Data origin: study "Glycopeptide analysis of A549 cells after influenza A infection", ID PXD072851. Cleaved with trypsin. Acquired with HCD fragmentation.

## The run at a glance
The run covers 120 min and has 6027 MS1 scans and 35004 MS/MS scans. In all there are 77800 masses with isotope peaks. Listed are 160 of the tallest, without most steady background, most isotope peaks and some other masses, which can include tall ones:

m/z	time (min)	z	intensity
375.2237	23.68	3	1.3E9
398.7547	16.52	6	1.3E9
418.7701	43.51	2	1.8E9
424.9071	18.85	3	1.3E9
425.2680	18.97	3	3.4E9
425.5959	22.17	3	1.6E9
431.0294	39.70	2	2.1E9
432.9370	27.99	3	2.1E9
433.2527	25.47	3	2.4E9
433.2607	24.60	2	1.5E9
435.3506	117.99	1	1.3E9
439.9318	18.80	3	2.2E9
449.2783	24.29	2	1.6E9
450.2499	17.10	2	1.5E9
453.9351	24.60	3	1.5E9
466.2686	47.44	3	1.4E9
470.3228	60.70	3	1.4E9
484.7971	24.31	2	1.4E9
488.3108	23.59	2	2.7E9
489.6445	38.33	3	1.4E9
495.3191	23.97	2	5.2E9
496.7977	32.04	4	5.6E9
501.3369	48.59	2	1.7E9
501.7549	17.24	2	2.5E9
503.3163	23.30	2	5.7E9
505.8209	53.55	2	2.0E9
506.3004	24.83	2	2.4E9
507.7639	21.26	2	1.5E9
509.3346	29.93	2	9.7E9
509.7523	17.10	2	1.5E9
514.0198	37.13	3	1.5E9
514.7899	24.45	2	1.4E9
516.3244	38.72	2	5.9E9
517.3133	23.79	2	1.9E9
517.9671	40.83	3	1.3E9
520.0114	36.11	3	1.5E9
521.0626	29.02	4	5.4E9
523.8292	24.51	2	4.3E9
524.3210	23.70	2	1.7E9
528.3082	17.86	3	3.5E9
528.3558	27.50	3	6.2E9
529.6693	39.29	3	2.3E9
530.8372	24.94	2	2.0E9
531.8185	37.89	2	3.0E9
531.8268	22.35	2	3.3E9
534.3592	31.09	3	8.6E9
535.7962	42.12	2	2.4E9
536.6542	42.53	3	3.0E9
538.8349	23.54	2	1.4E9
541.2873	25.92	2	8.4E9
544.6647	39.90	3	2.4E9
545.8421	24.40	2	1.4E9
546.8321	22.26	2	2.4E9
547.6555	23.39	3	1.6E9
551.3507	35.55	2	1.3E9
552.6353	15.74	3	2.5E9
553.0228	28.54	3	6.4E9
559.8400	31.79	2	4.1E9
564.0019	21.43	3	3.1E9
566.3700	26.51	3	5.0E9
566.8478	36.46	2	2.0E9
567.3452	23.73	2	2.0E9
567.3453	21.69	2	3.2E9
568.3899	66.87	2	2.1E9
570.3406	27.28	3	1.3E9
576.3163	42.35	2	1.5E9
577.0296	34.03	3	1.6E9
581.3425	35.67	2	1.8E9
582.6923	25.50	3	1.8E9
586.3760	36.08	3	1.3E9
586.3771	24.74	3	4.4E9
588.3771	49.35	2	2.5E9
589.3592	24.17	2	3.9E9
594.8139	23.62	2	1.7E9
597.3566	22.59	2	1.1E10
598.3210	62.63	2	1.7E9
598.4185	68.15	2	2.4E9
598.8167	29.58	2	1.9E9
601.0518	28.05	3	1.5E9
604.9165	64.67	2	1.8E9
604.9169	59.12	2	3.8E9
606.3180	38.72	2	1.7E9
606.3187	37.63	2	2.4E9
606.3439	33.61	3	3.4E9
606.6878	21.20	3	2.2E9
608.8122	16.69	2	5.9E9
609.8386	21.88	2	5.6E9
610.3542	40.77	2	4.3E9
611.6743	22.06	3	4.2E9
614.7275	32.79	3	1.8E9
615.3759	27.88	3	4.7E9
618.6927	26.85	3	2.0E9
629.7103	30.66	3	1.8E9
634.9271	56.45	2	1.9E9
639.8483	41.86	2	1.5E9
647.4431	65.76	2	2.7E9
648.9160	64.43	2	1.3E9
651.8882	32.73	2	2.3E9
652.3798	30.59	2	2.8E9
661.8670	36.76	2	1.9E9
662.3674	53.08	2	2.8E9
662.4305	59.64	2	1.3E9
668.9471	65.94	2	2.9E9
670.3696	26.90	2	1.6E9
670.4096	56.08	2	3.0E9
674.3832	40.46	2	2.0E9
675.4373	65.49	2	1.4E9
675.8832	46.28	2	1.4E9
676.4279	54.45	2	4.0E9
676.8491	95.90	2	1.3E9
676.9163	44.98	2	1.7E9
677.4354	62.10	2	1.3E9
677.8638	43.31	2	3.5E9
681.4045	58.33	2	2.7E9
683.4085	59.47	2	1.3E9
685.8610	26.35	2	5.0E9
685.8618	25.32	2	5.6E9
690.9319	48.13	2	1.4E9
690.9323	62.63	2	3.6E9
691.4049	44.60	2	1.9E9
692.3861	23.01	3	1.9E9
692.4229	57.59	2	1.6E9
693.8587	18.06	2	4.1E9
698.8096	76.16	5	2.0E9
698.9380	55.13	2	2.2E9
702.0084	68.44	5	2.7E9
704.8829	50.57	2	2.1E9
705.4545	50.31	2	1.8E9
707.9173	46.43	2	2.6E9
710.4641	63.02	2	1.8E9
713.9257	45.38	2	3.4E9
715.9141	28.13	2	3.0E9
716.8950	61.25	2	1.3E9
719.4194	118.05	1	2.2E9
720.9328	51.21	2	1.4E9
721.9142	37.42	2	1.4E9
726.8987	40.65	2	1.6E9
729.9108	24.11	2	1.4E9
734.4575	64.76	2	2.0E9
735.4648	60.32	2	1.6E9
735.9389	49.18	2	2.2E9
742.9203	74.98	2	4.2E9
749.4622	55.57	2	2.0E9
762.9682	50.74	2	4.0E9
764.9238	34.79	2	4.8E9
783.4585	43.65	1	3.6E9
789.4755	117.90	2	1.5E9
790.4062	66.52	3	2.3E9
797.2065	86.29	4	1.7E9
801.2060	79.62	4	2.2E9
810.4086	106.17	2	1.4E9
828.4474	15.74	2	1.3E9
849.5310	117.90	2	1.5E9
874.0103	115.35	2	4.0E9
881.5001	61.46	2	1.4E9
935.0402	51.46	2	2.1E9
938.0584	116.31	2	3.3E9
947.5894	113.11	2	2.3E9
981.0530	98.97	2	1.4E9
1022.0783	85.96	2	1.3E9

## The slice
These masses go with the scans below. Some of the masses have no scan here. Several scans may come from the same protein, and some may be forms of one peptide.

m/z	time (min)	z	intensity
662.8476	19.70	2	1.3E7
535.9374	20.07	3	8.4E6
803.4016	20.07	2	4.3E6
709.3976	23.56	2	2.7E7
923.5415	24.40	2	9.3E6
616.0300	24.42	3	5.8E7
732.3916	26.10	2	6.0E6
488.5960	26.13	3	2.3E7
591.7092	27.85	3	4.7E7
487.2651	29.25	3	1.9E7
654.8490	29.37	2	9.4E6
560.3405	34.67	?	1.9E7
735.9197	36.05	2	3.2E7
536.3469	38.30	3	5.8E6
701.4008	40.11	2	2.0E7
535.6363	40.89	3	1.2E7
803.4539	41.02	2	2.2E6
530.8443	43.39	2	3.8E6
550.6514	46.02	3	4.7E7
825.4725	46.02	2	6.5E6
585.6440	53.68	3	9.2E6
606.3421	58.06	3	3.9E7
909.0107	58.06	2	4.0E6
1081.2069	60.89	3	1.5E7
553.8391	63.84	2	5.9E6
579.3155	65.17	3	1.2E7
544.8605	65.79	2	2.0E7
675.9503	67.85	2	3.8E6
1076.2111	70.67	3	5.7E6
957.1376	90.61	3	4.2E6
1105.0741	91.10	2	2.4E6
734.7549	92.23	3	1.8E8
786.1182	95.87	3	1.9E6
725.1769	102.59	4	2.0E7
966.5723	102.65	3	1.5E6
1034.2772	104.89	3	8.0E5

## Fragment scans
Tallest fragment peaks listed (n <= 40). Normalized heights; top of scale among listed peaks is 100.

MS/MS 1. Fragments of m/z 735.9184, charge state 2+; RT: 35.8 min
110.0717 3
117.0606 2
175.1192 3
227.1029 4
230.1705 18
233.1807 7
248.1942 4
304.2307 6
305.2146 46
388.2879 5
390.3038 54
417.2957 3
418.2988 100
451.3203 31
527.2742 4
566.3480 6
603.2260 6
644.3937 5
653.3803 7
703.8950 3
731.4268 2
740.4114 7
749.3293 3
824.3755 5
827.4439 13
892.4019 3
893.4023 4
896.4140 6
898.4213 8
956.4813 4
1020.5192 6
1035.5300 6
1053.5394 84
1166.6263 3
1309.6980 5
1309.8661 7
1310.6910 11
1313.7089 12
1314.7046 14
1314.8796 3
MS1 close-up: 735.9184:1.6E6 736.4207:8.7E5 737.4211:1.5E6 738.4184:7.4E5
Possible identities:
#1 [TMTpro]-IPESSSDK[TMTpro]	99%
Fragment assignments: int. PE 227.10 | tag ion 305.21 | a1 390.30 | b1 418.30 | y1 451.32 | y7++ 527.27 | y2 566.35 | int. PESSSD 603.23 | b3 644.39 | y3 653.38 | b4 731.43 | y4 740.41 | y5 827.44 | y6 956.48 | b7 1020.52 | y7-H2O 1035.53 | y7 1053.54

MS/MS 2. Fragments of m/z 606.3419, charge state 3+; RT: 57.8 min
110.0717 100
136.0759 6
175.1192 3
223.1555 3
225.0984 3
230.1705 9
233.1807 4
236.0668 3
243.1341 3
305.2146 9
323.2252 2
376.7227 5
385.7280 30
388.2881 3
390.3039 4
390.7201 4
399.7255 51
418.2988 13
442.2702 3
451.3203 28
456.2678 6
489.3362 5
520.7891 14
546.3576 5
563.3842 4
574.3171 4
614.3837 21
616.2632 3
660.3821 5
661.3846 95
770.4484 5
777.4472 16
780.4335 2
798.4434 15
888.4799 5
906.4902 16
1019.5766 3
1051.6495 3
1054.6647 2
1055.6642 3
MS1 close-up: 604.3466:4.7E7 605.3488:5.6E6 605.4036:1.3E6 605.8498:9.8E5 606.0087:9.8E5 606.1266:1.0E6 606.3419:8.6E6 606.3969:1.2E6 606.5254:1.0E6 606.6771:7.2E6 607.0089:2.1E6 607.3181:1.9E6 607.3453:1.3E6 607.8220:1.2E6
Possible identities:
#1 [TMTpro]-LAGDHIEYYK[TMTpro]	99%
Fragment assignments: imm H 110.07 | imm Y 136.08 | int. IE 243.13 | tag ion 305.21 | a1 390.30 | b5-H2O++ 390.72 | b5++ 399.73 | b1 418.30 | y1 451.32 | b6++ 456.27 | b2 489.34 | b7++ 520.79 | b3 546.36 | y2 614.38 | b4 661.38 | a5 770.45 | y3 777.45 | b5-H2O 780.43 | b5 798.44 | y4-H2O 888.48 | y4 906.49 | y5 1019.58

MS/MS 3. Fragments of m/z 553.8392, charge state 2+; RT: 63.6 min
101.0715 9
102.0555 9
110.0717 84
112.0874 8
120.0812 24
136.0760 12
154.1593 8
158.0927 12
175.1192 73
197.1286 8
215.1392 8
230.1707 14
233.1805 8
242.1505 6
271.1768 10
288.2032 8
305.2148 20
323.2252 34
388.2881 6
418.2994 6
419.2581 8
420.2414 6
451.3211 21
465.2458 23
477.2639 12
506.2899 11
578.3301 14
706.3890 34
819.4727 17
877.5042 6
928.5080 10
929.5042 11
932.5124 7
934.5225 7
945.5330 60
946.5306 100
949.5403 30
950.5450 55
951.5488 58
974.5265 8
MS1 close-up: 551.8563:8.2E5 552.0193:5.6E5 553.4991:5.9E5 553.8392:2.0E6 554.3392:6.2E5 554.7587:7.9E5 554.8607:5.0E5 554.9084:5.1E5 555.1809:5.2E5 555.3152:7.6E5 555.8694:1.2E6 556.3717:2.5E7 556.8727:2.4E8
Possible identities:
#1 [TMTpro]-C[Carbamidomethyl]LGALLR	85%
Fragment assignments: imm R-NH3 112.09 | y1-NH3 158.09 | y1 175.12 | int. LGA 242.15 | y2-NH3 271.18 | y2 288.20 | tag ion 305.21 | b1 465.25 | b2 578.33 | b4 706.39 | b5 819.47

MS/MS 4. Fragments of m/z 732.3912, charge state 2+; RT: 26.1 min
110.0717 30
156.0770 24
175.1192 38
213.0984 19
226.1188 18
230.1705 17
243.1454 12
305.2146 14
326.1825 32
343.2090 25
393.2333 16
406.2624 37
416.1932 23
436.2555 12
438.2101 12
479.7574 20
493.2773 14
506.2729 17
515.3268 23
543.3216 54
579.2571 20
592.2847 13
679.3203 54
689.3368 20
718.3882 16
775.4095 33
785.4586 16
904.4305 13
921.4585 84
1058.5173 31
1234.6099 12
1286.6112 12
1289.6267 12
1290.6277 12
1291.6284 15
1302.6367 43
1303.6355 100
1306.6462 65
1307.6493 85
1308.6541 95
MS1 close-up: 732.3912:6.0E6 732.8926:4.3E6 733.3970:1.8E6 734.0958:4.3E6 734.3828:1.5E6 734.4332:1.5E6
Possible identities:
#1 [TMTpro]-THPQW[Trp->Kynurenin]YPAR	90%
Fragment assignments: imm H 110.07 | y1 175.12 | tag ion 305.21 | y3-NH3 326.18 | y3 343.21 | b1 406.26 | int. PQW[Trp->Kynurenin] 416.19 | b5++ 479.76 | y4 506.27 | a2 515.33 | b2 543.32 | int. PQW[Trp->Kynurenin]Y 579.26 | y5-NH3 679.32 | y7-NH3 904.43 | y7 921.46 | y8 1058.52

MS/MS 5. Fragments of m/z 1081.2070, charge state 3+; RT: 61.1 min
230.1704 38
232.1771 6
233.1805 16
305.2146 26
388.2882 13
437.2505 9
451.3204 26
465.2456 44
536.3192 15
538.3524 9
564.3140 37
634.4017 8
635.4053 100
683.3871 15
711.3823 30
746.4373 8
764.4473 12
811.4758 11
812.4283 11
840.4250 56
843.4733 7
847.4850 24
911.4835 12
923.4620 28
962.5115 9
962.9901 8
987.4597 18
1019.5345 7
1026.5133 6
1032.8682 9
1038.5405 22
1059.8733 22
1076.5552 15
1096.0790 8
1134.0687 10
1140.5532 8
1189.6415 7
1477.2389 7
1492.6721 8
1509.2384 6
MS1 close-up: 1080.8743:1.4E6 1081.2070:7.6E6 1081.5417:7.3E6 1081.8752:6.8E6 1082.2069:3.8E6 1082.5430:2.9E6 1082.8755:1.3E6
Possible identities:
#1 [TMTpro]-C[Carbamidomethyl]VFEM[Oxidation]PNENDK[TMTpro]LNDM[Oxidation]EPSK[TMTpro]	99%
Fragment assignments: tag ion 305.21 | a1 437.25 | y1 451.32 | b1 465.25 | a2 536.32 | y2 538.35 | b2 564.31 | y3 635.41 | a3 683.39 | b3 711.38 | y4-H2O 746.44 | y4 764.45 | y9-CH4SO++ 811.48 | a4 812.43 | b4 840.43 | y9++ 843.47 | y5-CH4SO 847.49 | y5 911.48 | b5-CH4SO 923.46 | y6-CH4SO 962.51 | b5 987.46 | y6 1026.51 | p-CH4SO+++ 1059.87 | y7-CH4SO 1076.56 | y7 1140.55 | y8-CH4SO 1189.64 | b10-CH4SO 1492.67

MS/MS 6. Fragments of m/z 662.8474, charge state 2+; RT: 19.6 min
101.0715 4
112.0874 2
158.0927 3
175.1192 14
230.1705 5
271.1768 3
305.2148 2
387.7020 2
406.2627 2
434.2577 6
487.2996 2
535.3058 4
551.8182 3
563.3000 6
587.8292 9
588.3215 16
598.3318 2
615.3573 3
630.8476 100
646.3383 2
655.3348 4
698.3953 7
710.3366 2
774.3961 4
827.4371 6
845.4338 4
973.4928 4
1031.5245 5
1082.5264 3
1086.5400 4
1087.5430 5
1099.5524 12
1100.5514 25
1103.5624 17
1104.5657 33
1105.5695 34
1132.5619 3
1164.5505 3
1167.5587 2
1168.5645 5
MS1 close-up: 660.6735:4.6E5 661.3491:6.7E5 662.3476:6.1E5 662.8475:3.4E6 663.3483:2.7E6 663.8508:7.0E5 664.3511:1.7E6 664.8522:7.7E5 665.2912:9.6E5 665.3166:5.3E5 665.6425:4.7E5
Possible identities:
#1 [TMTpro]-EEM[Oxidation]QAQLR	90%
Fragment assignments: imm Q 101.07 | imm R-NH3 112.09 | y1-NH3 158.09 | y1 175.12 | y2-NH3 271.18 | tag ion 305.21 | a1 406.26 | b1 434.26 | y4 487.30 | a2 535.31 | b2 563.30 | y5-NH3 598.33 | y5 615.36 | p-CH4SO++ 630.85 | b3-CH4SO 646.34 | y6-CH4SO 698.40 | b3 710.34 | b4-CH4SO 774.40 | y7-CH4SO 827.44 | b5-CH4SO 845.43 | b6-CH4SO 973.49 | b7-H2O 1132.56

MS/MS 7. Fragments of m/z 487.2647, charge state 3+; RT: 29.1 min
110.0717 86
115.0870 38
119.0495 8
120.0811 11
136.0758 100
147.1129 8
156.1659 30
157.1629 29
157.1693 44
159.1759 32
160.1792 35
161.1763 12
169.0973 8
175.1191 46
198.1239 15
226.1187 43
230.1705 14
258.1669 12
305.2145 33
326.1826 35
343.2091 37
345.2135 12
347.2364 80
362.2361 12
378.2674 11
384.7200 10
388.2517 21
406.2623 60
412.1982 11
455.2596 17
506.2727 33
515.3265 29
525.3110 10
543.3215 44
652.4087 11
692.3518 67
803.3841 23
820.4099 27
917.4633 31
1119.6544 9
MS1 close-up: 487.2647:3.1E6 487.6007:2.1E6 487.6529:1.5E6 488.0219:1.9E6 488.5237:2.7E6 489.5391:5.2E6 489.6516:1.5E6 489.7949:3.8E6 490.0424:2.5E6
Compared with scan 4, the neutral mass is about 4.00 Da lighter. Recurring here: scan 4's b1, b2, y1, y3 and y4. Shifted by that mass: that scan's y7 to 917.46.
Possible identities:
#1 [TMTpro]-THPQWYPAR	99%
Fragment assignments: imm H 110.07 | imm Y 136.08 | int. PA 169.10 | y1 175.12 | int. PQ-CO 198.12 | int. PQ 226.12 | tag ion 305.21 | y3-NH3 326.18 | y3 343.21 | a1 378.27 | b4++ 384.72 | b1 406.26 | int. PQW 412.20 | y4 506.27 | a2 515.33 | b2-H2O 525.31 | b2 543.32 | y5 692.35 | y6-NH3 803.38 | y6 820.41 | y7 917.46

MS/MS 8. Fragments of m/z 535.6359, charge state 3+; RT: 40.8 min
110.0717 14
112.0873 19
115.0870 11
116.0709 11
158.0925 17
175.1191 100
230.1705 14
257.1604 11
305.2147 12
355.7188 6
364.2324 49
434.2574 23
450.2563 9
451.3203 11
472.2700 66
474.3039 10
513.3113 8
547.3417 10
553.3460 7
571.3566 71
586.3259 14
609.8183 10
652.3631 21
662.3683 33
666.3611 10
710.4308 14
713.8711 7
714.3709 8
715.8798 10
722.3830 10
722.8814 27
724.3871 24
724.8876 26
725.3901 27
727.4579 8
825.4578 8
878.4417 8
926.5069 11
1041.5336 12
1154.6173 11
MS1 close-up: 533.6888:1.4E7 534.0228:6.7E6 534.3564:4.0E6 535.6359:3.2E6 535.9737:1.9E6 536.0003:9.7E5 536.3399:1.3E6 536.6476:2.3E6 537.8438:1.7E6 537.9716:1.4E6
Possible identities:
#1 [TMTpro]-ELDTDRPSLVR	99%
Fragment assignments: imm R-NH3 112.09 | y1-NH3 158.09 | y1 175.12 | y2-NH3 257.16 | tag ion 305.21 | y6-NH3++ 355.72 | y6++ 364.23 | b1 434.26 | y8++ 472.27 | y4 474.30 | b2 547.34 | y5-H2O 553.35 | y5 571.36 | y10++ 586.33 | b8++ 609.82 | b3 662.37 | b9++ 666.36 | y6-NH3 710.43 | y6 727.46 | y7-NH3 825.46 | b5 878.44 | y8-NH3 926.51 | y9-NH3 1041.53 | y10-NH3 1154.62

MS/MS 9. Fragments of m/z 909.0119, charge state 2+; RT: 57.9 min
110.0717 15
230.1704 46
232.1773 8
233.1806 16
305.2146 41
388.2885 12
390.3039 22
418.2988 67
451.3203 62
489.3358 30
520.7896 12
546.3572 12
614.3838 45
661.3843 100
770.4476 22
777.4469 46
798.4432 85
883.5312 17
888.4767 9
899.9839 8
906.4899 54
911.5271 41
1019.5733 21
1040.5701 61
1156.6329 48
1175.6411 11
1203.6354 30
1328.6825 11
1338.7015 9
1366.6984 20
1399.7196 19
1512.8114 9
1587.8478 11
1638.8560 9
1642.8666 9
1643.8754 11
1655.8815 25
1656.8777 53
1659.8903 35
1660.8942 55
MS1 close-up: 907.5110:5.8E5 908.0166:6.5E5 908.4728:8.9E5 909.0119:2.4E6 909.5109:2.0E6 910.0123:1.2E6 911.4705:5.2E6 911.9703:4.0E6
Same neutral mass as scan 2, at another charge and at about the same time. The peaks in common include that scan's b4, b5, b7++, y1, y2, y3, y4 and y5.
Possible identities:
#1 [TMTpro]-LAGDHIEYYK[TMTpro]	99%
Fragment assignments: imm H 110.07 | tag ion 305.21 | a1 390.30 | b1 418.30 | y1 451.32 | b2 489.34 | b7++ 520.79 | b3 546.36 | y2 614.38 | b4 661.38 | a5 770.45 | y3 777.45 | b5 798.44 | a6 883.53 | y4-H2O 888.48 | y4 906.49 | b6 911.53 | y5 1019.57 | b7 1040.57 | y6 1156.63 | a8 1175.64 | b8 1203.64 | y8 1328.68 | a9 1338.70 | b9 1366.70 | y9 1399.72

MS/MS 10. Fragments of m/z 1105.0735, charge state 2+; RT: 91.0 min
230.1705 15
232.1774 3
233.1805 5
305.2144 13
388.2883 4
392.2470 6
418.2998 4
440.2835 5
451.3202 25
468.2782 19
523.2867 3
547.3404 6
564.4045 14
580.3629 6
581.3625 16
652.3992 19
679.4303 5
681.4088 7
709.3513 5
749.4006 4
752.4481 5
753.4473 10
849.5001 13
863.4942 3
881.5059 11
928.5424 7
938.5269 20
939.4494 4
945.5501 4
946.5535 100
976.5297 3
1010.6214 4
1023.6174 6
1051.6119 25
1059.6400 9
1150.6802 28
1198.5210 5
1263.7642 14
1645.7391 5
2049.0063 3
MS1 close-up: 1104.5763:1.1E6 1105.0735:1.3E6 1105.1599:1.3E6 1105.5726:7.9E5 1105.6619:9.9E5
Possible identities:
#1 [TMTpro]-SMGETESGDAFLDLK[TMTpro] picked at isotope +1	99%
Fragment assignments: tag ion 305.21 | b1 392.25 | y1 451.32 | b2 523.29 | y2 564.40 | y3 679.43 | b4 709.35 | b6 939.45 | y6 1010.62 | b9 1198.52

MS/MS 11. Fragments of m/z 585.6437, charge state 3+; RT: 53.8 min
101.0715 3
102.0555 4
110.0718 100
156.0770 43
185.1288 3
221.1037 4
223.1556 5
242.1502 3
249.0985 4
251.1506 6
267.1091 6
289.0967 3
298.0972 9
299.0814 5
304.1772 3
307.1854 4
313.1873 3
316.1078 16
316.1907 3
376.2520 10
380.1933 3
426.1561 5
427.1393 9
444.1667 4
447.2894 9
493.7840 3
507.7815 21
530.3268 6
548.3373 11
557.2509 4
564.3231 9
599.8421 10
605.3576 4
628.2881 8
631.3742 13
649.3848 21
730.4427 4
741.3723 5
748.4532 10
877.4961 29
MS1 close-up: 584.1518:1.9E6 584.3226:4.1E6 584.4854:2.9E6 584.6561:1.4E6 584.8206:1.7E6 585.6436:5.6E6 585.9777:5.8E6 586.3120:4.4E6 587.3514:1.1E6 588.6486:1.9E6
Possible identities:
#1 [TMTpro]-AATTVEHLAIQC[Carbamidomethyl]H	99%
Fragment assignments: imm Q 101.07 | imm E 102.06 | imm H 110.07 | y1 156.08 | int. LA 185.13 | int. HL-CO 223.16 | int. IQ 242.15 | int. EH-H2O 249.10 | int. HL 251.15 | int. EH 267.11 | int. QC[Carbamidomethyl] 289.10 | y2-H2O 298.10 | int. AIQ 313.19 | y2 316.11 | b1 376.25 | int. EHL 380.19 | y3-H2O 426.16 | y3-NH3 427.14 | y3 444.17 | b2 447.29 | b7++ 507.78 | b3-H2O 530.33 | b3 548.34 | y4 557.25 | b8++ 564.32 | b9++ 599.84 | y5 628.29 | b4-H2O 631.37 | b4 649.38 | b5-H2O 730.44 | y6 741.37 | b5 748.45 | b6 877.50

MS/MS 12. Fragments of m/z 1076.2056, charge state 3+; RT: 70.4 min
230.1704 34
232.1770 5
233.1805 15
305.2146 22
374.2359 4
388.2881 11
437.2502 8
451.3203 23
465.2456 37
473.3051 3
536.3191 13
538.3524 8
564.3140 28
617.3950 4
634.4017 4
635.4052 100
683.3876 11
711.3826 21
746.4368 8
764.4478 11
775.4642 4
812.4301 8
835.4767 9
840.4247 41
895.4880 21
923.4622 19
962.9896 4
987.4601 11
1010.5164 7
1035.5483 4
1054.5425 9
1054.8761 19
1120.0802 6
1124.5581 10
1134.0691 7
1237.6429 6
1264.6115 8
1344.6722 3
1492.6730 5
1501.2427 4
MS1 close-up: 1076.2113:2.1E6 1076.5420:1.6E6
Possible identities:
#1 [TMTpro]-C[Carbamidomethyl]VFEM[Oxidation]PNENDK[TMTpro]LNDMEPSK[TMTpro] picked at isotope +1	90%
#2 [TMTpro]-C[Carbamidomethyl]VFEM[Oxidation]PNEN[Deamidated]DK[TMTpro]LNDMEPSK[TMTpro]	5%
Fragment assignments, taking the likeliest candidate: tag ion 305.21 | a1 437.25 | y1 451.32 | b1 465.25 | a2 536.32 | y2 538.35 | b2 564.31 | y3-H2O 617.40 | y3 635.41 | a3 683.39 | b3 711.38 | y4-H2O 746.44 | y4 764.45 | int. NDK[TMTpro]L 775.46 | a4 812.43 | y9++ 835.48 | b4 840.42 | y5 895.49 | b5-CH4SO 923.46 | b5 987.46 | y6 1010.52 | p-CH4SO+++ 1054.54 | p-CH4SO+++ 13C 1054.88 | y14++ 1120.08 | y7 1124.56 | y8 1237.64 | b10-CH4SO 1492.67

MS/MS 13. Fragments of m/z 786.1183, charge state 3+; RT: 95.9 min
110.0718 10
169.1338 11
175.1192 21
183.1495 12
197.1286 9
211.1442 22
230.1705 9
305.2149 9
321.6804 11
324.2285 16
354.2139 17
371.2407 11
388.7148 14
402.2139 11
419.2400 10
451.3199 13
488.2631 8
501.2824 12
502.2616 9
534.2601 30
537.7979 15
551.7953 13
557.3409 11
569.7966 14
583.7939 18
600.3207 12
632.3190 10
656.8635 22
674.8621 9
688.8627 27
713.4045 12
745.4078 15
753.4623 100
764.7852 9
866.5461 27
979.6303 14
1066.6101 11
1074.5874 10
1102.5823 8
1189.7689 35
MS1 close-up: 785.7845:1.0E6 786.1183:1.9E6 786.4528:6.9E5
Possible identities: no peptide assigned

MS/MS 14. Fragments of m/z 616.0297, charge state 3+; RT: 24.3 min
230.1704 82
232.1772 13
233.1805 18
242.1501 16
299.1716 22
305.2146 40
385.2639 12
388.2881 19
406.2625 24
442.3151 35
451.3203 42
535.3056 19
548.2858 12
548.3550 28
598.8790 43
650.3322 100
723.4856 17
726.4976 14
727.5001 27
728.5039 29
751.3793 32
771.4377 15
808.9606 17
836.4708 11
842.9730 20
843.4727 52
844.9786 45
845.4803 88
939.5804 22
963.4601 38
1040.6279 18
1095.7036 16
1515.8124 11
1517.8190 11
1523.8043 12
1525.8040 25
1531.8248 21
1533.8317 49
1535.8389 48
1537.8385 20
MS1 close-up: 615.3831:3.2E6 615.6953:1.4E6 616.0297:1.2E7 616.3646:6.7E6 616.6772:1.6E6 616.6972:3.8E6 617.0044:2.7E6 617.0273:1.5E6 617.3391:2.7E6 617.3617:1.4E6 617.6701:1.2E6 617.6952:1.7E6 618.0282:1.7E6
Possible identities:
#1 [TMTpro]-TEDTPDK[TMTpro]K[TMTpro]	99%
Fragment assignments: tag ion 305.21 | b1 406.26 | y2++ 442.32 | y1 451.32 | b2 535.31 | y4++ 548.36 | y5++ 598.88 | b3 650.33 | b4 751.38 | b6 963.46 | y4 1095.70

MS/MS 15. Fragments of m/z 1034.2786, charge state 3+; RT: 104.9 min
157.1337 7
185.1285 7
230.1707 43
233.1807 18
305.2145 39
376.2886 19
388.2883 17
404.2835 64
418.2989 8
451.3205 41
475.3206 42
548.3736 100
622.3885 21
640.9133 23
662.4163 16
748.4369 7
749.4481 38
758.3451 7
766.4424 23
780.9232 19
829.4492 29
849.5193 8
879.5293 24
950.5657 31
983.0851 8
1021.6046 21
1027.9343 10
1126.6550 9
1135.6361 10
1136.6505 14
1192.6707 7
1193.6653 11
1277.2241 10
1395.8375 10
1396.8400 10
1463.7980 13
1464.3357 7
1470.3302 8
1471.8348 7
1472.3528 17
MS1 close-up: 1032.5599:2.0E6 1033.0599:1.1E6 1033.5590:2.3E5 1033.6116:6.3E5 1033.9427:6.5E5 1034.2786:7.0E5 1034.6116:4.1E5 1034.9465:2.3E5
Possible identities:
#1 [TMTpro]-VAFGSLAANGPTTLVDK[TMTpro]VSNPK[TMTpro] picked at isotope +2	99%
Fragment assignments: int. LA-CO 157.13 | int. LA 185.13 | tag ion 305.21 | a1 376.29 | b1 404.28 | y1 451.32 | b2 475.32 | y2 548.37 | b3 622.39 | y6++ 640.91 | y3 662.42 | b5-H2O 748.44 | y4 749.45 | b5 766.44 | b6 879.53 | b7 950.57 | b8 1021.60 | p-NH3+++ 1027.93 | b9 1135.64 | b10 1192.67 | b10 13C 1193.67 | y7 1395.84 | y7 13C 1396.84

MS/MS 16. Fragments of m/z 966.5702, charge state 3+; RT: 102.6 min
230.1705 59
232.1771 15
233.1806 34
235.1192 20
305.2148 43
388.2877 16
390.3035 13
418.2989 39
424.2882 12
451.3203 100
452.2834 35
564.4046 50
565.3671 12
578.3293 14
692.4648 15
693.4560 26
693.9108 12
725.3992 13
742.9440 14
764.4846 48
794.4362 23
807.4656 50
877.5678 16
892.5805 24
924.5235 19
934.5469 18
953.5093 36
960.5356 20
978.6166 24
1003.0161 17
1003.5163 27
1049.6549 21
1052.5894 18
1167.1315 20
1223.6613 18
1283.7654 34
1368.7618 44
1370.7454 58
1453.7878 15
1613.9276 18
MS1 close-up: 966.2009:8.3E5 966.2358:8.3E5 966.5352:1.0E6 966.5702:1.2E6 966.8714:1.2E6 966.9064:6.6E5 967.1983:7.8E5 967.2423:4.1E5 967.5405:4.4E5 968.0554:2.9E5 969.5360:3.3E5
Possible identities:
#1 [TMTpro]-LC[Carbamidomethyl]FLDK[TMTpro]VEPHATIAEIK[TMTpro] picked at isotope +1	99%
Fragment assignments: int. PH 235.12 | tag ion 305.21 | a1 390.30 | b1 418.30 | y1 451.32 | y2 564.40 | b2 578.33 | b3 725.40 | b7++ 742.94 | y4 764.48 | b8++ 807.47 | y5 877.57 | b10++ 924.52 | b5 953.51 | y6 978.62 | y7 1049.65 | y9 1283.77 | b8 1613.93

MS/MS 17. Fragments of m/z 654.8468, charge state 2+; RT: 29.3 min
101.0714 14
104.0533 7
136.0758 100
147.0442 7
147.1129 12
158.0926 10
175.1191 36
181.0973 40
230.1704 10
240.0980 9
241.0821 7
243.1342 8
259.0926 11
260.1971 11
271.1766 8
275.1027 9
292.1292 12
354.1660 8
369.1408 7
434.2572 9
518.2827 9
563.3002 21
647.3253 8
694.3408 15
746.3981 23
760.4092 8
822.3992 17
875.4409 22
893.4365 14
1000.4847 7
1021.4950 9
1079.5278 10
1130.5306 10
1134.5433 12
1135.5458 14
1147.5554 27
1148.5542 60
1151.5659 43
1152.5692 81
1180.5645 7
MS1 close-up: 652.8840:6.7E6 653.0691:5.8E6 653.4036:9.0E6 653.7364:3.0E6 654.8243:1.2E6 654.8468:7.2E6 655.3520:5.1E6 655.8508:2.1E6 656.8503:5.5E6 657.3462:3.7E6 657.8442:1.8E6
Compared with scan 6, this peptide measures about 16.00 Da lighter. Shared peaks include that scan's b1, b2 and y1. Moved by the same mass: that scan's b3 to 694.34.
Possible identities:
#1 [TMTpro]-EEMQAQLR	99%
Fragment assignments: imm Q 101.07 | imm M 104.05 | y1-NH3 158.09 | y1 175.12 | y2-NH3 271.18 | b1 434.26 | b2 563.30 | b3 694.34 | y6 746.40 | b4 822.40 | y7 875.44 | b5 893.44 | b6 1021.50

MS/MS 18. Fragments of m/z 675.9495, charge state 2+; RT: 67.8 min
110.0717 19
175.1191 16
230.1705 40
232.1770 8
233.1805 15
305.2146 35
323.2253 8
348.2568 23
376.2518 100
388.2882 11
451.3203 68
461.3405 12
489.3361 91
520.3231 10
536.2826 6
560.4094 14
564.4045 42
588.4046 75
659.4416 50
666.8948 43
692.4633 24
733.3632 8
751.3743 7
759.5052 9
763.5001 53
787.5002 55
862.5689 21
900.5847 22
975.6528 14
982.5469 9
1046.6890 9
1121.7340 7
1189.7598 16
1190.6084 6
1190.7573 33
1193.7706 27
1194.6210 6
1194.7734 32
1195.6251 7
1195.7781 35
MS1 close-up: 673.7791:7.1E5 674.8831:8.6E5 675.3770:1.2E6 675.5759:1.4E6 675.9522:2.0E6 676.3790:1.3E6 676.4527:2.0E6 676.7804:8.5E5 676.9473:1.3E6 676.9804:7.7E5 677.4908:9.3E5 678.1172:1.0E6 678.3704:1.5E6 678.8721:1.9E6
Possible identities:
#1 [TMTpro]-ALVAQLK[TMTpro]	90%
Fragment assignments: tag ion 305.21 | a1 348.26 | b1 376.25 | y1 451.32 | a2 461.34 | b2 489.34 | a3 560.41 | y2 564.40 | b3 588.40 | b4 659.44 | y3 692.46 | a5 759.51 | y4 763.50 | b5 787.50 | y5 862.57 | b6 900.58 | y6 975.65

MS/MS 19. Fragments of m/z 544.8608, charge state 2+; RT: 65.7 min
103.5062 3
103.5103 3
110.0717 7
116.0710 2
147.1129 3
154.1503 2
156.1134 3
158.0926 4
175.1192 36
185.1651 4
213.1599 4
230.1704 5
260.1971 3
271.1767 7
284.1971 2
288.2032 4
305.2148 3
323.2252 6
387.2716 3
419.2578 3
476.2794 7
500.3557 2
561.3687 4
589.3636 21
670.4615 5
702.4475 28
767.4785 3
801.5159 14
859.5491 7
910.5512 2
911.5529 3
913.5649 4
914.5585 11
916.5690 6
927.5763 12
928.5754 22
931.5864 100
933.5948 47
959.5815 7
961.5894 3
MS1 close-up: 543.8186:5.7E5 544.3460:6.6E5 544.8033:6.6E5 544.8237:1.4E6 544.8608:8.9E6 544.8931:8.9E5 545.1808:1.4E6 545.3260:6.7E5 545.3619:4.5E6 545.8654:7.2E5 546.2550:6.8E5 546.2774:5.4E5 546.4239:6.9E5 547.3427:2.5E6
Possible identities:
#1 [TMTpro]-NGLLVIR	99%
Fragment assignments: y1-NH3 158.09 | y1 175.12 | y2-NH3 271.18 | int. GLL 284.20 | y2 288.20 | tag ion 305.21 | y3 387.27 | b1 419.26 | b2 476.28 | y4 500.36 | a3 561.37 | b3 589.36 | y6 670.46 | b4 702.45 | b5 801.52

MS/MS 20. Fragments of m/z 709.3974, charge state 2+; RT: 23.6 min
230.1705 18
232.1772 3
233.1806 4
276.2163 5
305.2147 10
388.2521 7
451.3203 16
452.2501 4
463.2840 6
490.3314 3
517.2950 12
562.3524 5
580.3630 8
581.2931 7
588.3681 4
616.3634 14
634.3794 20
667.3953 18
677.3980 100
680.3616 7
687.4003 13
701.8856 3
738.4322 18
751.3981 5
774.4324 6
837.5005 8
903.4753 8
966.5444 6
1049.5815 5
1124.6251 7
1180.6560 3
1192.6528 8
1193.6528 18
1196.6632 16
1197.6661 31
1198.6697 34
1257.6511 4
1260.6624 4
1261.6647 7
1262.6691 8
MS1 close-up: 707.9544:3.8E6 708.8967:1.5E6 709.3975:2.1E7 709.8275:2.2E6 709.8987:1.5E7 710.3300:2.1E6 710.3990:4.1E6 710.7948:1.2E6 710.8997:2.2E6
Possible identities:
#1 [TMTpro]-M[Oxidation]EVASEK[TMTpro]	99%
Fragment assignments: tag ion 305.21 | y1 451.32 | b1 452.25 | b2-CH4SO 517.30 | y2-H2O 562.35 | y2 580.36 | b2 581.29 | b3-CH4SO 616.36 | y3 667.40 | p-CH4SO++ 677.40 | b3 680.36 | b4-CH4SO 687.40 | y4 738.43 | b4 751.40 | b5-CH4SO 774.43 | y5 837.50 | b6-CH4SO 903.48 | y6 966.54

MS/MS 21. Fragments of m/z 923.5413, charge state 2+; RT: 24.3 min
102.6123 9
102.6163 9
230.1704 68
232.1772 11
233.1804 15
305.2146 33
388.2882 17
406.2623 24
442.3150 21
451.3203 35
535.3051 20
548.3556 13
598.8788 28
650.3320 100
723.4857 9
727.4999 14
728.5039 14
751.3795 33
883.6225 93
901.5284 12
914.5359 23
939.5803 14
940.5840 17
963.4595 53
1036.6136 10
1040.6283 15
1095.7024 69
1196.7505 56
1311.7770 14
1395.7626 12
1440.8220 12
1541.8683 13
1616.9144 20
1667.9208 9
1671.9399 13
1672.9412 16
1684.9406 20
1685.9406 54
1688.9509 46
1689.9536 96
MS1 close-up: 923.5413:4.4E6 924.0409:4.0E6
The same neutral mass as scan 14, at another charge and at about the same time. Recurring here: that scan's b2, b3, b4, b6, y1, y4, y4++ and y5++.
Possible identities:
#1 [TMTpro]-TEDTPDK[TMTpro]K[TMTpro]	99%
Fragment assignments: tag ion 305.21 | b1 406.26 | y1 451.32 | b2 535.31 | y4++ 548.36 | y5++ 598.88 | b3 650.33 | b4 751.38 | y2 883.62 | p-H2O++ 914.54 | b6 963.46 | y4 1095.70 | y5 1196.75 | y6 1311.78 | b7 1395.76 | y7 1440.82

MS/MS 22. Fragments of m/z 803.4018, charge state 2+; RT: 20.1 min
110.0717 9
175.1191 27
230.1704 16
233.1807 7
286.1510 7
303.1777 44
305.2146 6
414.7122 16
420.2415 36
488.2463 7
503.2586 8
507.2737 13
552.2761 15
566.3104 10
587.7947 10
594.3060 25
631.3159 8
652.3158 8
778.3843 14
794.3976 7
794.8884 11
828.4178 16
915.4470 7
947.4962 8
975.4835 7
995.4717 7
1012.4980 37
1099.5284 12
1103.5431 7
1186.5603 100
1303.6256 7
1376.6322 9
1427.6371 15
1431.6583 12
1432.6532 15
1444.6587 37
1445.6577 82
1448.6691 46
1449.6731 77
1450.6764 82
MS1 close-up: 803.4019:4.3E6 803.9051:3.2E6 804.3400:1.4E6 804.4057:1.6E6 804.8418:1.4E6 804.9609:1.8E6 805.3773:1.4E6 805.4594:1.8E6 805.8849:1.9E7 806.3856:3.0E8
Possible identities:
#1 [TMTpro]-DSSPHFQAEQR	99%
Fragment assignments: imm H 110.07 | y1 175.12 | y2-NH3 286.15 | y2 303.18 | tag ion 305.21 | b5++ 414.71 | b1 420.24 | b6++ 488.25 | y4 503.26 | b2 507.27 | b7++ 552.28 | a3 566.31 | b8++ 587.79 | b3 594.31 | y5 631.32 | b9++ 652.32 | y6 778.38 | p-H2O++ 794.40 | p-NH3++ 794.89 | b5 828.42 | y7 915.45 | a6 947.50 | b6 975.48 | y8-NH3 995.47 | y8 1012.50 | y9 1099.53 | b7 1103.54 | y10 1186.56 | b9 1303.63

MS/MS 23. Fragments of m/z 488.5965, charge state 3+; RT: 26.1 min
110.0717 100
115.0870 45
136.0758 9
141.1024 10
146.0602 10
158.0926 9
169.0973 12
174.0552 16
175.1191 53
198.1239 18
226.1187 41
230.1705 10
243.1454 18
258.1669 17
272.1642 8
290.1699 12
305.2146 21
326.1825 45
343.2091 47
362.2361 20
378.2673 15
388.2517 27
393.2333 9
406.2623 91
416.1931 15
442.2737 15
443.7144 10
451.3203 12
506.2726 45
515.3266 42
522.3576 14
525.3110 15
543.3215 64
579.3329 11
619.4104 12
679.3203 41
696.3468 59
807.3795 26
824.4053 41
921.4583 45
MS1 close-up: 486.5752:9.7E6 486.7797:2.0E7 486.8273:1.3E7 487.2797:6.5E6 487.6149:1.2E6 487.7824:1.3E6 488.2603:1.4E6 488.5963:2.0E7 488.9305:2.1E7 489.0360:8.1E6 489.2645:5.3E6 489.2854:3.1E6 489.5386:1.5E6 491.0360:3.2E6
The same neutral mass as scan 4, at another charge and at about the same time. Shared peaks include that scan's b1, b2, y1, y3, y4 and y7.
Possible identities:
#1 [TMTpro]-THPQW[Trp->Kynurenin]YPAR	90%
Fragment assignments: imm H 110.07 | imm Y 136.08 | int. PA-CO 141.10 | y1-NH3 158.09 | int. PA 169.10 | y1 175.12 | int. PQ-CO 198.12 | int. PQ 226.12 | b2++ 272.16 | tag ion 305.21 | y3-NH3 326.18 | y3 343.21 | a1 378.27 | b1 406.26 | int. PQW[Trp->Kynurenin] 416.19 | y4 506.27 | a2 515.33 | b2-H2O 525.31 | b2 543.32 | y5-NH3 679.32 | y5 696.35 | y6-NH3 807.38 | y6 824.41 | y7 921.46

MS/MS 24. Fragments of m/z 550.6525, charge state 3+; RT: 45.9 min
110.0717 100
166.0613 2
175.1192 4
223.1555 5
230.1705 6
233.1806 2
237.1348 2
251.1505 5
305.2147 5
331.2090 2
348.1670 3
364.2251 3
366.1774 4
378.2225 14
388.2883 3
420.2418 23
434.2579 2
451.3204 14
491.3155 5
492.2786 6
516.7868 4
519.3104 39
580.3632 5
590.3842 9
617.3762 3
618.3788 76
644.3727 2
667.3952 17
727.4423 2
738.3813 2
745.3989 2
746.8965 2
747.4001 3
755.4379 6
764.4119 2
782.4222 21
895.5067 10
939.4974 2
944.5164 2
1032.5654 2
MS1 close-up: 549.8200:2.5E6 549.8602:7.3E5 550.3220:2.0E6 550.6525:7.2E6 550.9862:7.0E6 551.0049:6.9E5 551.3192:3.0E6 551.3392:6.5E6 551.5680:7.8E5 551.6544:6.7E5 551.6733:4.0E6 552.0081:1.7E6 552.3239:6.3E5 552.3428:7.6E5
Possible identities:
#1 [TMTpro]-DVVHLDSEK[TMTpro]	99%
Fragment assignments: imm H 110.07 | int. HL-CO 223.16 | int. VH 237.13 | int. HL 251.15 | tag ion 305.21 | int. HLD 366.18 | b4++ 378.22 | b1 420.24 | y1 451.32 | a2 491.32 | b6++ 492.28 | y6++ 516.79 | b2 519.31 | y2 580.36 | a3 590.38 | b3 618.38 | y3 667.40 | a4 727.44 | b4 755.44 | y4-H2O 764.41 | y4 782.42 | y5 895.51 | y6 1032.57

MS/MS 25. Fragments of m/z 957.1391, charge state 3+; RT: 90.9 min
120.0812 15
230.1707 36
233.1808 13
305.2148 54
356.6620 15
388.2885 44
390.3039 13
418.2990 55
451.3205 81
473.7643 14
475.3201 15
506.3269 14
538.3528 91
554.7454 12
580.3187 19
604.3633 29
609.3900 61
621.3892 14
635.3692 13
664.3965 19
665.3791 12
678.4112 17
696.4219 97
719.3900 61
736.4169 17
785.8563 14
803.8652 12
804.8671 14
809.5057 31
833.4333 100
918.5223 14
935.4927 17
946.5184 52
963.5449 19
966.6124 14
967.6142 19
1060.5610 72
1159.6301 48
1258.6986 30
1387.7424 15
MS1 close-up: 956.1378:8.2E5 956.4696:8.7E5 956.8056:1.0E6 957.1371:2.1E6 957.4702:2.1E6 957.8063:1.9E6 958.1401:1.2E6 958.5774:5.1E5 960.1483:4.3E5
Possible identities: no peptide assigned

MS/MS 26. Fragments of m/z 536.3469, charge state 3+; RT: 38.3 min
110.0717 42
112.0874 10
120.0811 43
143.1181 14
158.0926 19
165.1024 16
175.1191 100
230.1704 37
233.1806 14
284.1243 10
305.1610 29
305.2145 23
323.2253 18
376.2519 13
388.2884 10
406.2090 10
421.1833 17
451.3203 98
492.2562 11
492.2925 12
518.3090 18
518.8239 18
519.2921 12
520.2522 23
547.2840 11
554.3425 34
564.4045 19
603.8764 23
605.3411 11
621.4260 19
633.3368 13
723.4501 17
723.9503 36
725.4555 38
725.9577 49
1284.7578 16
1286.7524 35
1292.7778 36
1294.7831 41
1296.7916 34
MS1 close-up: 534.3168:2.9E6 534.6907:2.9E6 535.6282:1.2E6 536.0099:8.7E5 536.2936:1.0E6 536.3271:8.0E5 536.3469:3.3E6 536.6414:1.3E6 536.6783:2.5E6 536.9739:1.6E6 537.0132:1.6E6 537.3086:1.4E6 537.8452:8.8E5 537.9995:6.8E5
Possible identities:
#1 [TMTpro]-AK[TMTpro]NNAVLLR	99%
Fragment assignments: imm R-NH3 112.09 | y1-NH3 158.09 | y1 175.12 | tag ion 305.21 | b1 376.25 | b4++ 518.82 | b5++ 554.34 | b6++ 603.88

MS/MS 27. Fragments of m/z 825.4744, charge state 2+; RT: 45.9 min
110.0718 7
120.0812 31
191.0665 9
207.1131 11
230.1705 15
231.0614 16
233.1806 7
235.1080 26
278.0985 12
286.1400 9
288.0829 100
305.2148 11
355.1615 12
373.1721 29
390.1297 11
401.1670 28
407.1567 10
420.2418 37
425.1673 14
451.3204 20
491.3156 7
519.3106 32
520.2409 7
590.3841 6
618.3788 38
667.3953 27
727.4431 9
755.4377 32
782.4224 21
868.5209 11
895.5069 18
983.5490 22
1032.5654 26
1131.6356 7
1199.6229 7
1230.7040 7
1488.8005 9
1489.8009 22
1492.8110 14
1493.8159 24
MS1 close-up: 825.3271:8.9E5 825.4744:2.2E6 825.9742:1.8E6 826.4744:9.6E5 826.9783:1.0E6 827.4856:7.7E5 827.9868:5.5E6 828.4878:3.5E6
Same neutral mass as scan 24, at another charge and at about the same time. Recurring here: scan 24's b2, b3, b4, y1, y3, y4, y5 and y6.
Possible identities:
#1 [TMTpro]-DVVHLDSEK[TMTpro]	99%
Fragment assignments: imm H 110.07 | tag ion 305.21 | b1 420.24 | y1 451.32 | a2 491.32 | b2 519.31 | a3 590.38 | b3 618.38 | y3 667.40 | a4 727.44 | b4 755.44 | y4 782.42 | b5 868.52 | y5 895.51 | b6 983.55 | y6 1032.57 | y7 1131.64 | b8 1199.62 | y8 1230.70

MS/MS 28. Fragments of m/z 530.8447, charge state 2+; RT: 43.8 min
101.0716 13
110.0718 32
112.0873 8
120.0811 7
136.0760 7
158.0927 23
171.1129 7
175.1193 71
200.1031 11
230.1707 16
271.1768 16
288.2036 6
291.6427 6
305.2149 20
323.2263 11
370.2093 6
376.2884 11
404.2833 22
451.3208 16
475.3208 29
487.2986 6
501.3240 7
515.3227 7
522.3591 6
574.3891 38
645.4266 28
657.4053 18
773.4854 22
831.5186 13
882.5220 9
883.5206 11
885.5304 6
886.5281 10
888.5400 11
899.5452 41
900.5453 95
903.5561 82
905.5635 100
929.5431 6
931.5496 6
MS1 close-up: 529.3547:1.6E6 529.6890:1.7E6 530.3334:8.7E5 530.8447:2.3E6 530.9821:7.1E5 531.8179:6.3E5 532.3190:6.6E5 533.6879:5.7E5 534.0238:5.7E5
Possible identities:
#1 [TMTpro]-LGVAQLR	70%
Fragment assignments: imm Q 101.07 | imm R-NH3 112.09 | y1-NH3 158.09 | y1 175.12 | y2-NH3 271.18 | y2 288.20 | tag ion 305.21 | b2 475.32 | y4 487.30 | b3 574.39 | b4 645.43 | b5 773.49

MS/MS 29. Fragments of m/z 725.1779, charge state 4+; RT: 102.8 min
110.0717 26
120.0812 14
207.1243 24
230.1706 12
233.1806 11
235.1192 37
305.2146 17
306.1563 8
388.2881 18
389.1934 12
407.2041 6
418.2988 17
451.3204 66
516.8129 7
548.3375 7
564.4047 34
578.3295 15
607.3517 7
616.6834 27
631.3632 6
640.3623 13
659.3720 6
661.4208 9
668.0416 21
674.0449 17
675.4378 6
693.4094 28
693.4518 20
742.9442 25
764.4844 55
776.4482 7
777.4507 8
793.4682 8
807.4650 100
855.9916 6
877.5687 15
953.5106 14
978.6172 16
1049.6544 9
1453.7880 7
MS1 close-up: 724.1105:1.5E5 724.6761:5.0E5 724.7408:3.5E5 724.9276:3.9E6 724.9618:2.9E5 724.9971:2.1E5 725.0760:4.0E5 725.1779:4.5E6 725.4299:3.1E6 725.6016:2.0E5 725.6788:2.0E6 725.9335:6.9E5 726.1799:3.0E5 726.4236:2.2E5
Possible identities:
#1 [TMTpro]-LC[Carbamidomethyl]FLDK[TMTpro]VEPHATIAEIK[TMTpro] picked at isotope +1	99%
Fragment assignments: imm H 110.07 | imm F 120.08 | int. PH-CO 207.12 | int. PH 235.12 | tag ion 305.21 | int. PHA 306.16 | int. PHAT 407.20 | b1 418.30 | y1 451.32 | y7-NH3++ 516.81 | int. DK[TMTpro] 548.34 | y2 564.40 | b2 578.33 | b10+++ 616.68 | b11+++ 640.36 | int. LDK[TMTpro] 661.42 | b12+++ 674.04 | y3-H2O 675.44 | b6++ 693.41 | y3 693.45 | b7++ 742.94 | y4 764.48 | int. DK[TMTpro]VE 776.45 | int. DK[TMTpro]VE 13C 777.45 | b8++ 807.47 | b9++ 855.99 | y5 877.57 | b5 953.51 | y6 978.62 | y7 1049.65

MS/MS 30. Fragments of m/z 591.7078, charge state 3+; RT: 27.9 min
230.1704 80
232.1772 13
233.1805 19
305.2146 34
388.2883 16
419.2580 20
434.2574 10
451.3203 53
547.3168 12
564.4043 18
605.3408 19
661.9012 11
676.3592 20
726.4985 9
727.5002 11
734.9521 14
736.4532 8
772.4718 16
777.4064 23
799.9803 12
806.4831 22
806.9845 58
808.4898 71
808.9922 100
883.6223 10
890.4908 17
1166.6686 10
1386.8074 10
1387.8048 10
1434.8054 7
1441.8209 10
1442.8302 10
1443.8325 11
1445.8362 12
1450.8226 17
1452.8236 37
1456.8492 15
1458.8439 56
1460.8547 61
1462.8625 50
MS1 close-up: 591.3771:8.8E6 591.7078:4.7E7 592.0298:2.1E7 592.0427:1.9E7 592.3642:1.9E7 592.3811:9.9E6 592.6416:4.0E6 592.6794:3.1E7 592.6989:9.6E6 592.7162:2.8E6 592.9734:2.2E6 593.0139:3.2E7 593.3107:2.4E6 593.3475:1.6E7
Possible identities:
#1 [TMTpro]-NQETIK[TMTpro]K[TMTpro]	99%
Fragment assignments: tag ion 305.21 | b1 419.26 | y1 451.32 | b2 547.32 | b6++ 661.90 | b3 676.36 | b4 777.41 | y2 883.62 | b5 890.49

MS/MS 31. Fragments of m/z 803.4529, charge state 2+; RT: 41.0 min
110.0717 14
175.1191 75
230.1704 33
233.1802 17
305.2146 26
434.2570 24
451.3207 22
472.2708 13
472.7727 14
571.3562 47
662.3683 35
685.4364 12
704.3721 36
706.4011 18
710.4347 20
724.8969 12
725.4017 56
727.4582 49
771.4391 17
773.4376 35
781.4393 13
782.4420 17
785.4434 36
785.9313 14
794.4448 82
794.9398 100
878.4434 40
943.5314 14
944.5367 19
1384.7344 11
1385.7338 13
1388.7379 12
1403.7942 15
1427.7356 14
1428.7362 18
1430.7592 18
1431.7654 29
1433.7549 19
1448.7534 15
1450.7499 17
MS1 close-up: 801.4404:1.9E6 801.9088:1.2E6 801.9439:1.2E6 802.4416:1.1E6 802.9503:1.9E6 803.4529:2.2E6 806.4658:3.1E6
Possible identities:
#1 [TMTpro]-ELDTDRPSLVR picked at isotope +1	99%
Fragment assignments: y1 175.12 | tag ion 305.21 | b1 434.26 | y8++ 472.27 | y8++ 13C 472.77 | y5 571.36 | b3 662.37 | y6-NH3 710.43 | y6 727.46 | p-NH3++ 794.44 | p-NH3++ 13C 794.94 | b5 878.44 | y8 943.53 | y8 13C 944.54

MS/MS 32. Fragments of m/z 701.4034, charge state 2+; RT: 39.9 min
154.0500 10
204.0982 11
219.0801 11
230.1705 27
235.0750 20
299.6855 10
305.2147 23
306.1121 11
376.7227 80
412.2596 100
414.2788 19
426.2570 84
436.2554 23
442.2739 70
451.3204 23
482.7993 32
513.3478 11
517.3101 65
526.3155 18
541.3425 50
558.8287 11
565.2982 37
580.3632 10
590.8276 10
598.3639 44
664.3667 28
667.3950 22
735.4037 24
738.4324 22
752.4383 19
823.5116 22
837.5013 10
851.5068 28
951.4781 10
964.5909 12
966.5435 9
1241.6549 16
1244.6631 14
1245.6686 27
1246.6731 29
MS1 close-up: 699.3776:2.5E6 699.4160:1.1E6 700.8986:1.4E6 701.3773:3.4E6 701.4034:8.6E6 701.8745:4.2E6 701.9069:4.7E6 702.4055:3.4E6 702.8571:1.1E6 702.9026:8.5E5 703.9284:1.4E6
Against scan 20, this peptide measures about 15.99 Da lighter. Shared peaks include that scan's y1, y2, y3, y4, y5 and y6. Moved by the same mass: that scan's b1 to 436.26, b2 to 565.30, b3 to 664.37, b4 to 735.40.
Possible identities:
#1 [TMTpro]-MEVASEK[TMTpro]	99%
Fragment assignments: tag ion 305.21 | b1 436.26 | y1 451.32 | b2 565.30 | y2 580.36 | b3 664.37 | y3 667.40 | b4 735.40 | y4 738.43 | y5 837.50 | b6 951.48 | y6 966.54

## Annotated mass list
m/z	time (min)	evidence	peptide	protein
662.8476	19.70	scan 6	[TMTpro]-EEM[Oxidation]QAQLR	SUN2
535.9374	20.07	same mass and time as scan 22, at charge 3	[TMTpro]-DSSPHFQAEQR	SUN2
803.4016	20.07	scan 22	[TMTpro]-DSSPHFQAEQR	SUN2
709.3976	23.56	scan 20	[TMTpro]-M[Oxidation]EVASEK[TMTpro]	NUP50
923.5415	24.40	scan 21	[TMTpro]-TEDTPDK[TMTpro]K[TMTpro]	NUP50
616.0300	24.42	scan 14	[TMTpro]-TEDTPDK[TMTpro]K[TMTpro]	NUP50
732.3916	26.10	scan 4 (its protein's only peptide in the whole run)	[TMTpro]-THPQW[Trp->Kynurenin]YPAR	TECR (rests on one peptide)
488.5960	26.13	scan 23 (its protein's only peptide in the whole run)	[TMTpro]-THPQW[Trp->Kynurenin]YPAR	TECR (rests on one peptide)
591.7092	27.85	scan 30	[TMTpro]-NQETIK[TMTpro]K[TMTpro]	DDX50
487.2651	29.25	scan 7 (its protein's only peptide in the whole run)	[TMTpro]-THPQWYPAR	TECR (rests on one peptide)
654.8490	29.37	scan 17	[TMTpro]-EEMQAQLR	SUN2
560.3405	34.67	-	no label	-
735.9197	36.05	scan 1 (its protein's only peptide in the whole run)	[TMTpro]-IPESSSDK[TMTpro]	CLMN (rests on one peptide)
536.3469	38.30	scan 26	[TMTpro]-AK[TMTpro]NNAVLLR	ECI2
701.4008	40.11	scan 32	[TMTpro]-MEVASEK[TMTpro]	NUP50
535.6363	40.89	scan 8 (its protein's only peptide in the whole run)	[TMTpro]-ELDTDRPSLVR	EIF4ENIF1 (rests on one peptide)
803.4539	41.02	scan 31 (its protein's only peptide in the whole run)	[TMTpro]-ELDTDRPSLVR picked at isotope +1	EIF4ENIF1 (rests on one peptide)
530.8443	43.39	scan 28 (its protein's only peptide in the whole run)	[TMTpro]-LGVAQLR (uncertain)	SEMA3G, if the peptide is right (rests on one peptide)
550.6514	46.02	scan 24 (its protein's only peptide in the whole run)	[TMTpro]-DVVHLDSEK[TMTpro]	PDIA5 (rests on one peptide)
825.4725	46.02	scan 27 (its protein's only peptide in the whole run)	[TMTpro]-DVVHLDSEK[TMTpro]	PDIA5 (rests on one peptide)
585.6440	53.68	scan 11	[TMTpro]-AATTVEHLAIQC[Carbamidomethyl]H	DDX50
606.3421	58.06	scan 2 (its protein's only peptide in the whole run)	[TMTpro]-LAGDHIEYYK[TMTpro]	OXA1L (rests on one peptide)
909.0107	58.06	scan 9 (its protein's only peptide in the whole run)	[TMTpro]-LAGDHIEYYK[TMTpro]	OXA1L (rests on one peptide)
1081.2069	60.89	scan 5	[TMTpro]-C[Carbamidomethyl]VFEM[Oxidation]PNENDK[TMTpro]LNDM[Oxidation]EPSK[TMTpro]	VAPA
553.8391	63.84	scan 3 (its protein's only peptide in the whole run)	[TMTpro]-C[Carbamidomethyl]LGALLR	ANKLE1 (rests on one peptide)
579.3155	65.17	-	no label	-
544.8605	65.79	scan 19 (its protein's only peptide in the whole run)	[TMTpro]-NGLLVIR	NXN (rests on one peptide)
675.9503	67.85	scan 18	[TMTpro]-ALVAQLK[TMTpro]	APC
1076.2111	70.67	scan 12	[TMTpro]-C[Carbamidomethyl]VFEM[Oxidation]PNENDK[TMTpro]LNDMEPSK[TMTpro] picked at isotope +1	VAPA
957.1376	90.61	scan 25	no label	-
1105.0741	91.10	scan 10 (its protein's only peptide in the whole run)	[TMTpro]-SMGETESGDAFLDLK[TMTpro] picked at isotope +1	EIF4ENIF1 (rests on one peptide)
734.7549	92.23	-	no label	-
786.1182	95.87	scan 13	no label	-
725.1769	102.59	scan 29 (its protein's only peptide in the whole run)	[TMTpro]-LC[Carbamidomethyl]FLDK[TMTpro]VEPHATIAEIK[TMTpro] picked at isotope +1	TECR (rests on one peptide)
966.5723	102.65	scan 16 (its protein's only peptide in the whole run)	[TMTpro]-LC[Carbamidomethyl]FLDK[TMTpro]VEPHATIAEIK[TMTpro] picked at isotope +1	TECR (rests on one peptide)
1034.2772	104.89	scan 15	[TMTpro]-VAFGSLAANGPTTLVDK[TMTpro]VSNPK[TMTpro] picked at isotope +2	NUP50

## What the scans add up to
- Scans 4, 7, 16, 23 and 29: 2 peptides of Very-long-chain enoyl-CoA reductase (TECR, Q9NZ01). These scans cover residues 17-33 and 39-47 of its 308 residues.
- Scans 6, 17 and 22: 2 peptides of SUN domain-containing protein 2 (SUN2, Q9UH99). These scans cover residues 265-275 and 479-486 of its 717 residues.
- Scans 8, 10 and 31: 2 peptides of Eukaryotic translation initiation factor 4E transporter (EIF4ENIF1, Q9NRA8). These scans cover residues 5-19 and 86-96 of its 985 residues.
- Scans 11 and 30: 2 peptides of ATP-dependent RNA helicase DDX50 (DDX50, Q9BQ39). These scans cover residues 202-208 and 358-370 of its 737 residues.
- Scans 14, 15, 20, 21 and 32: 3 peptides of Nuclear pore complex protein Nup50 (NUP50, Q9UKX7). These scans cover residues 111-132 and 243-257 of its 468 residues.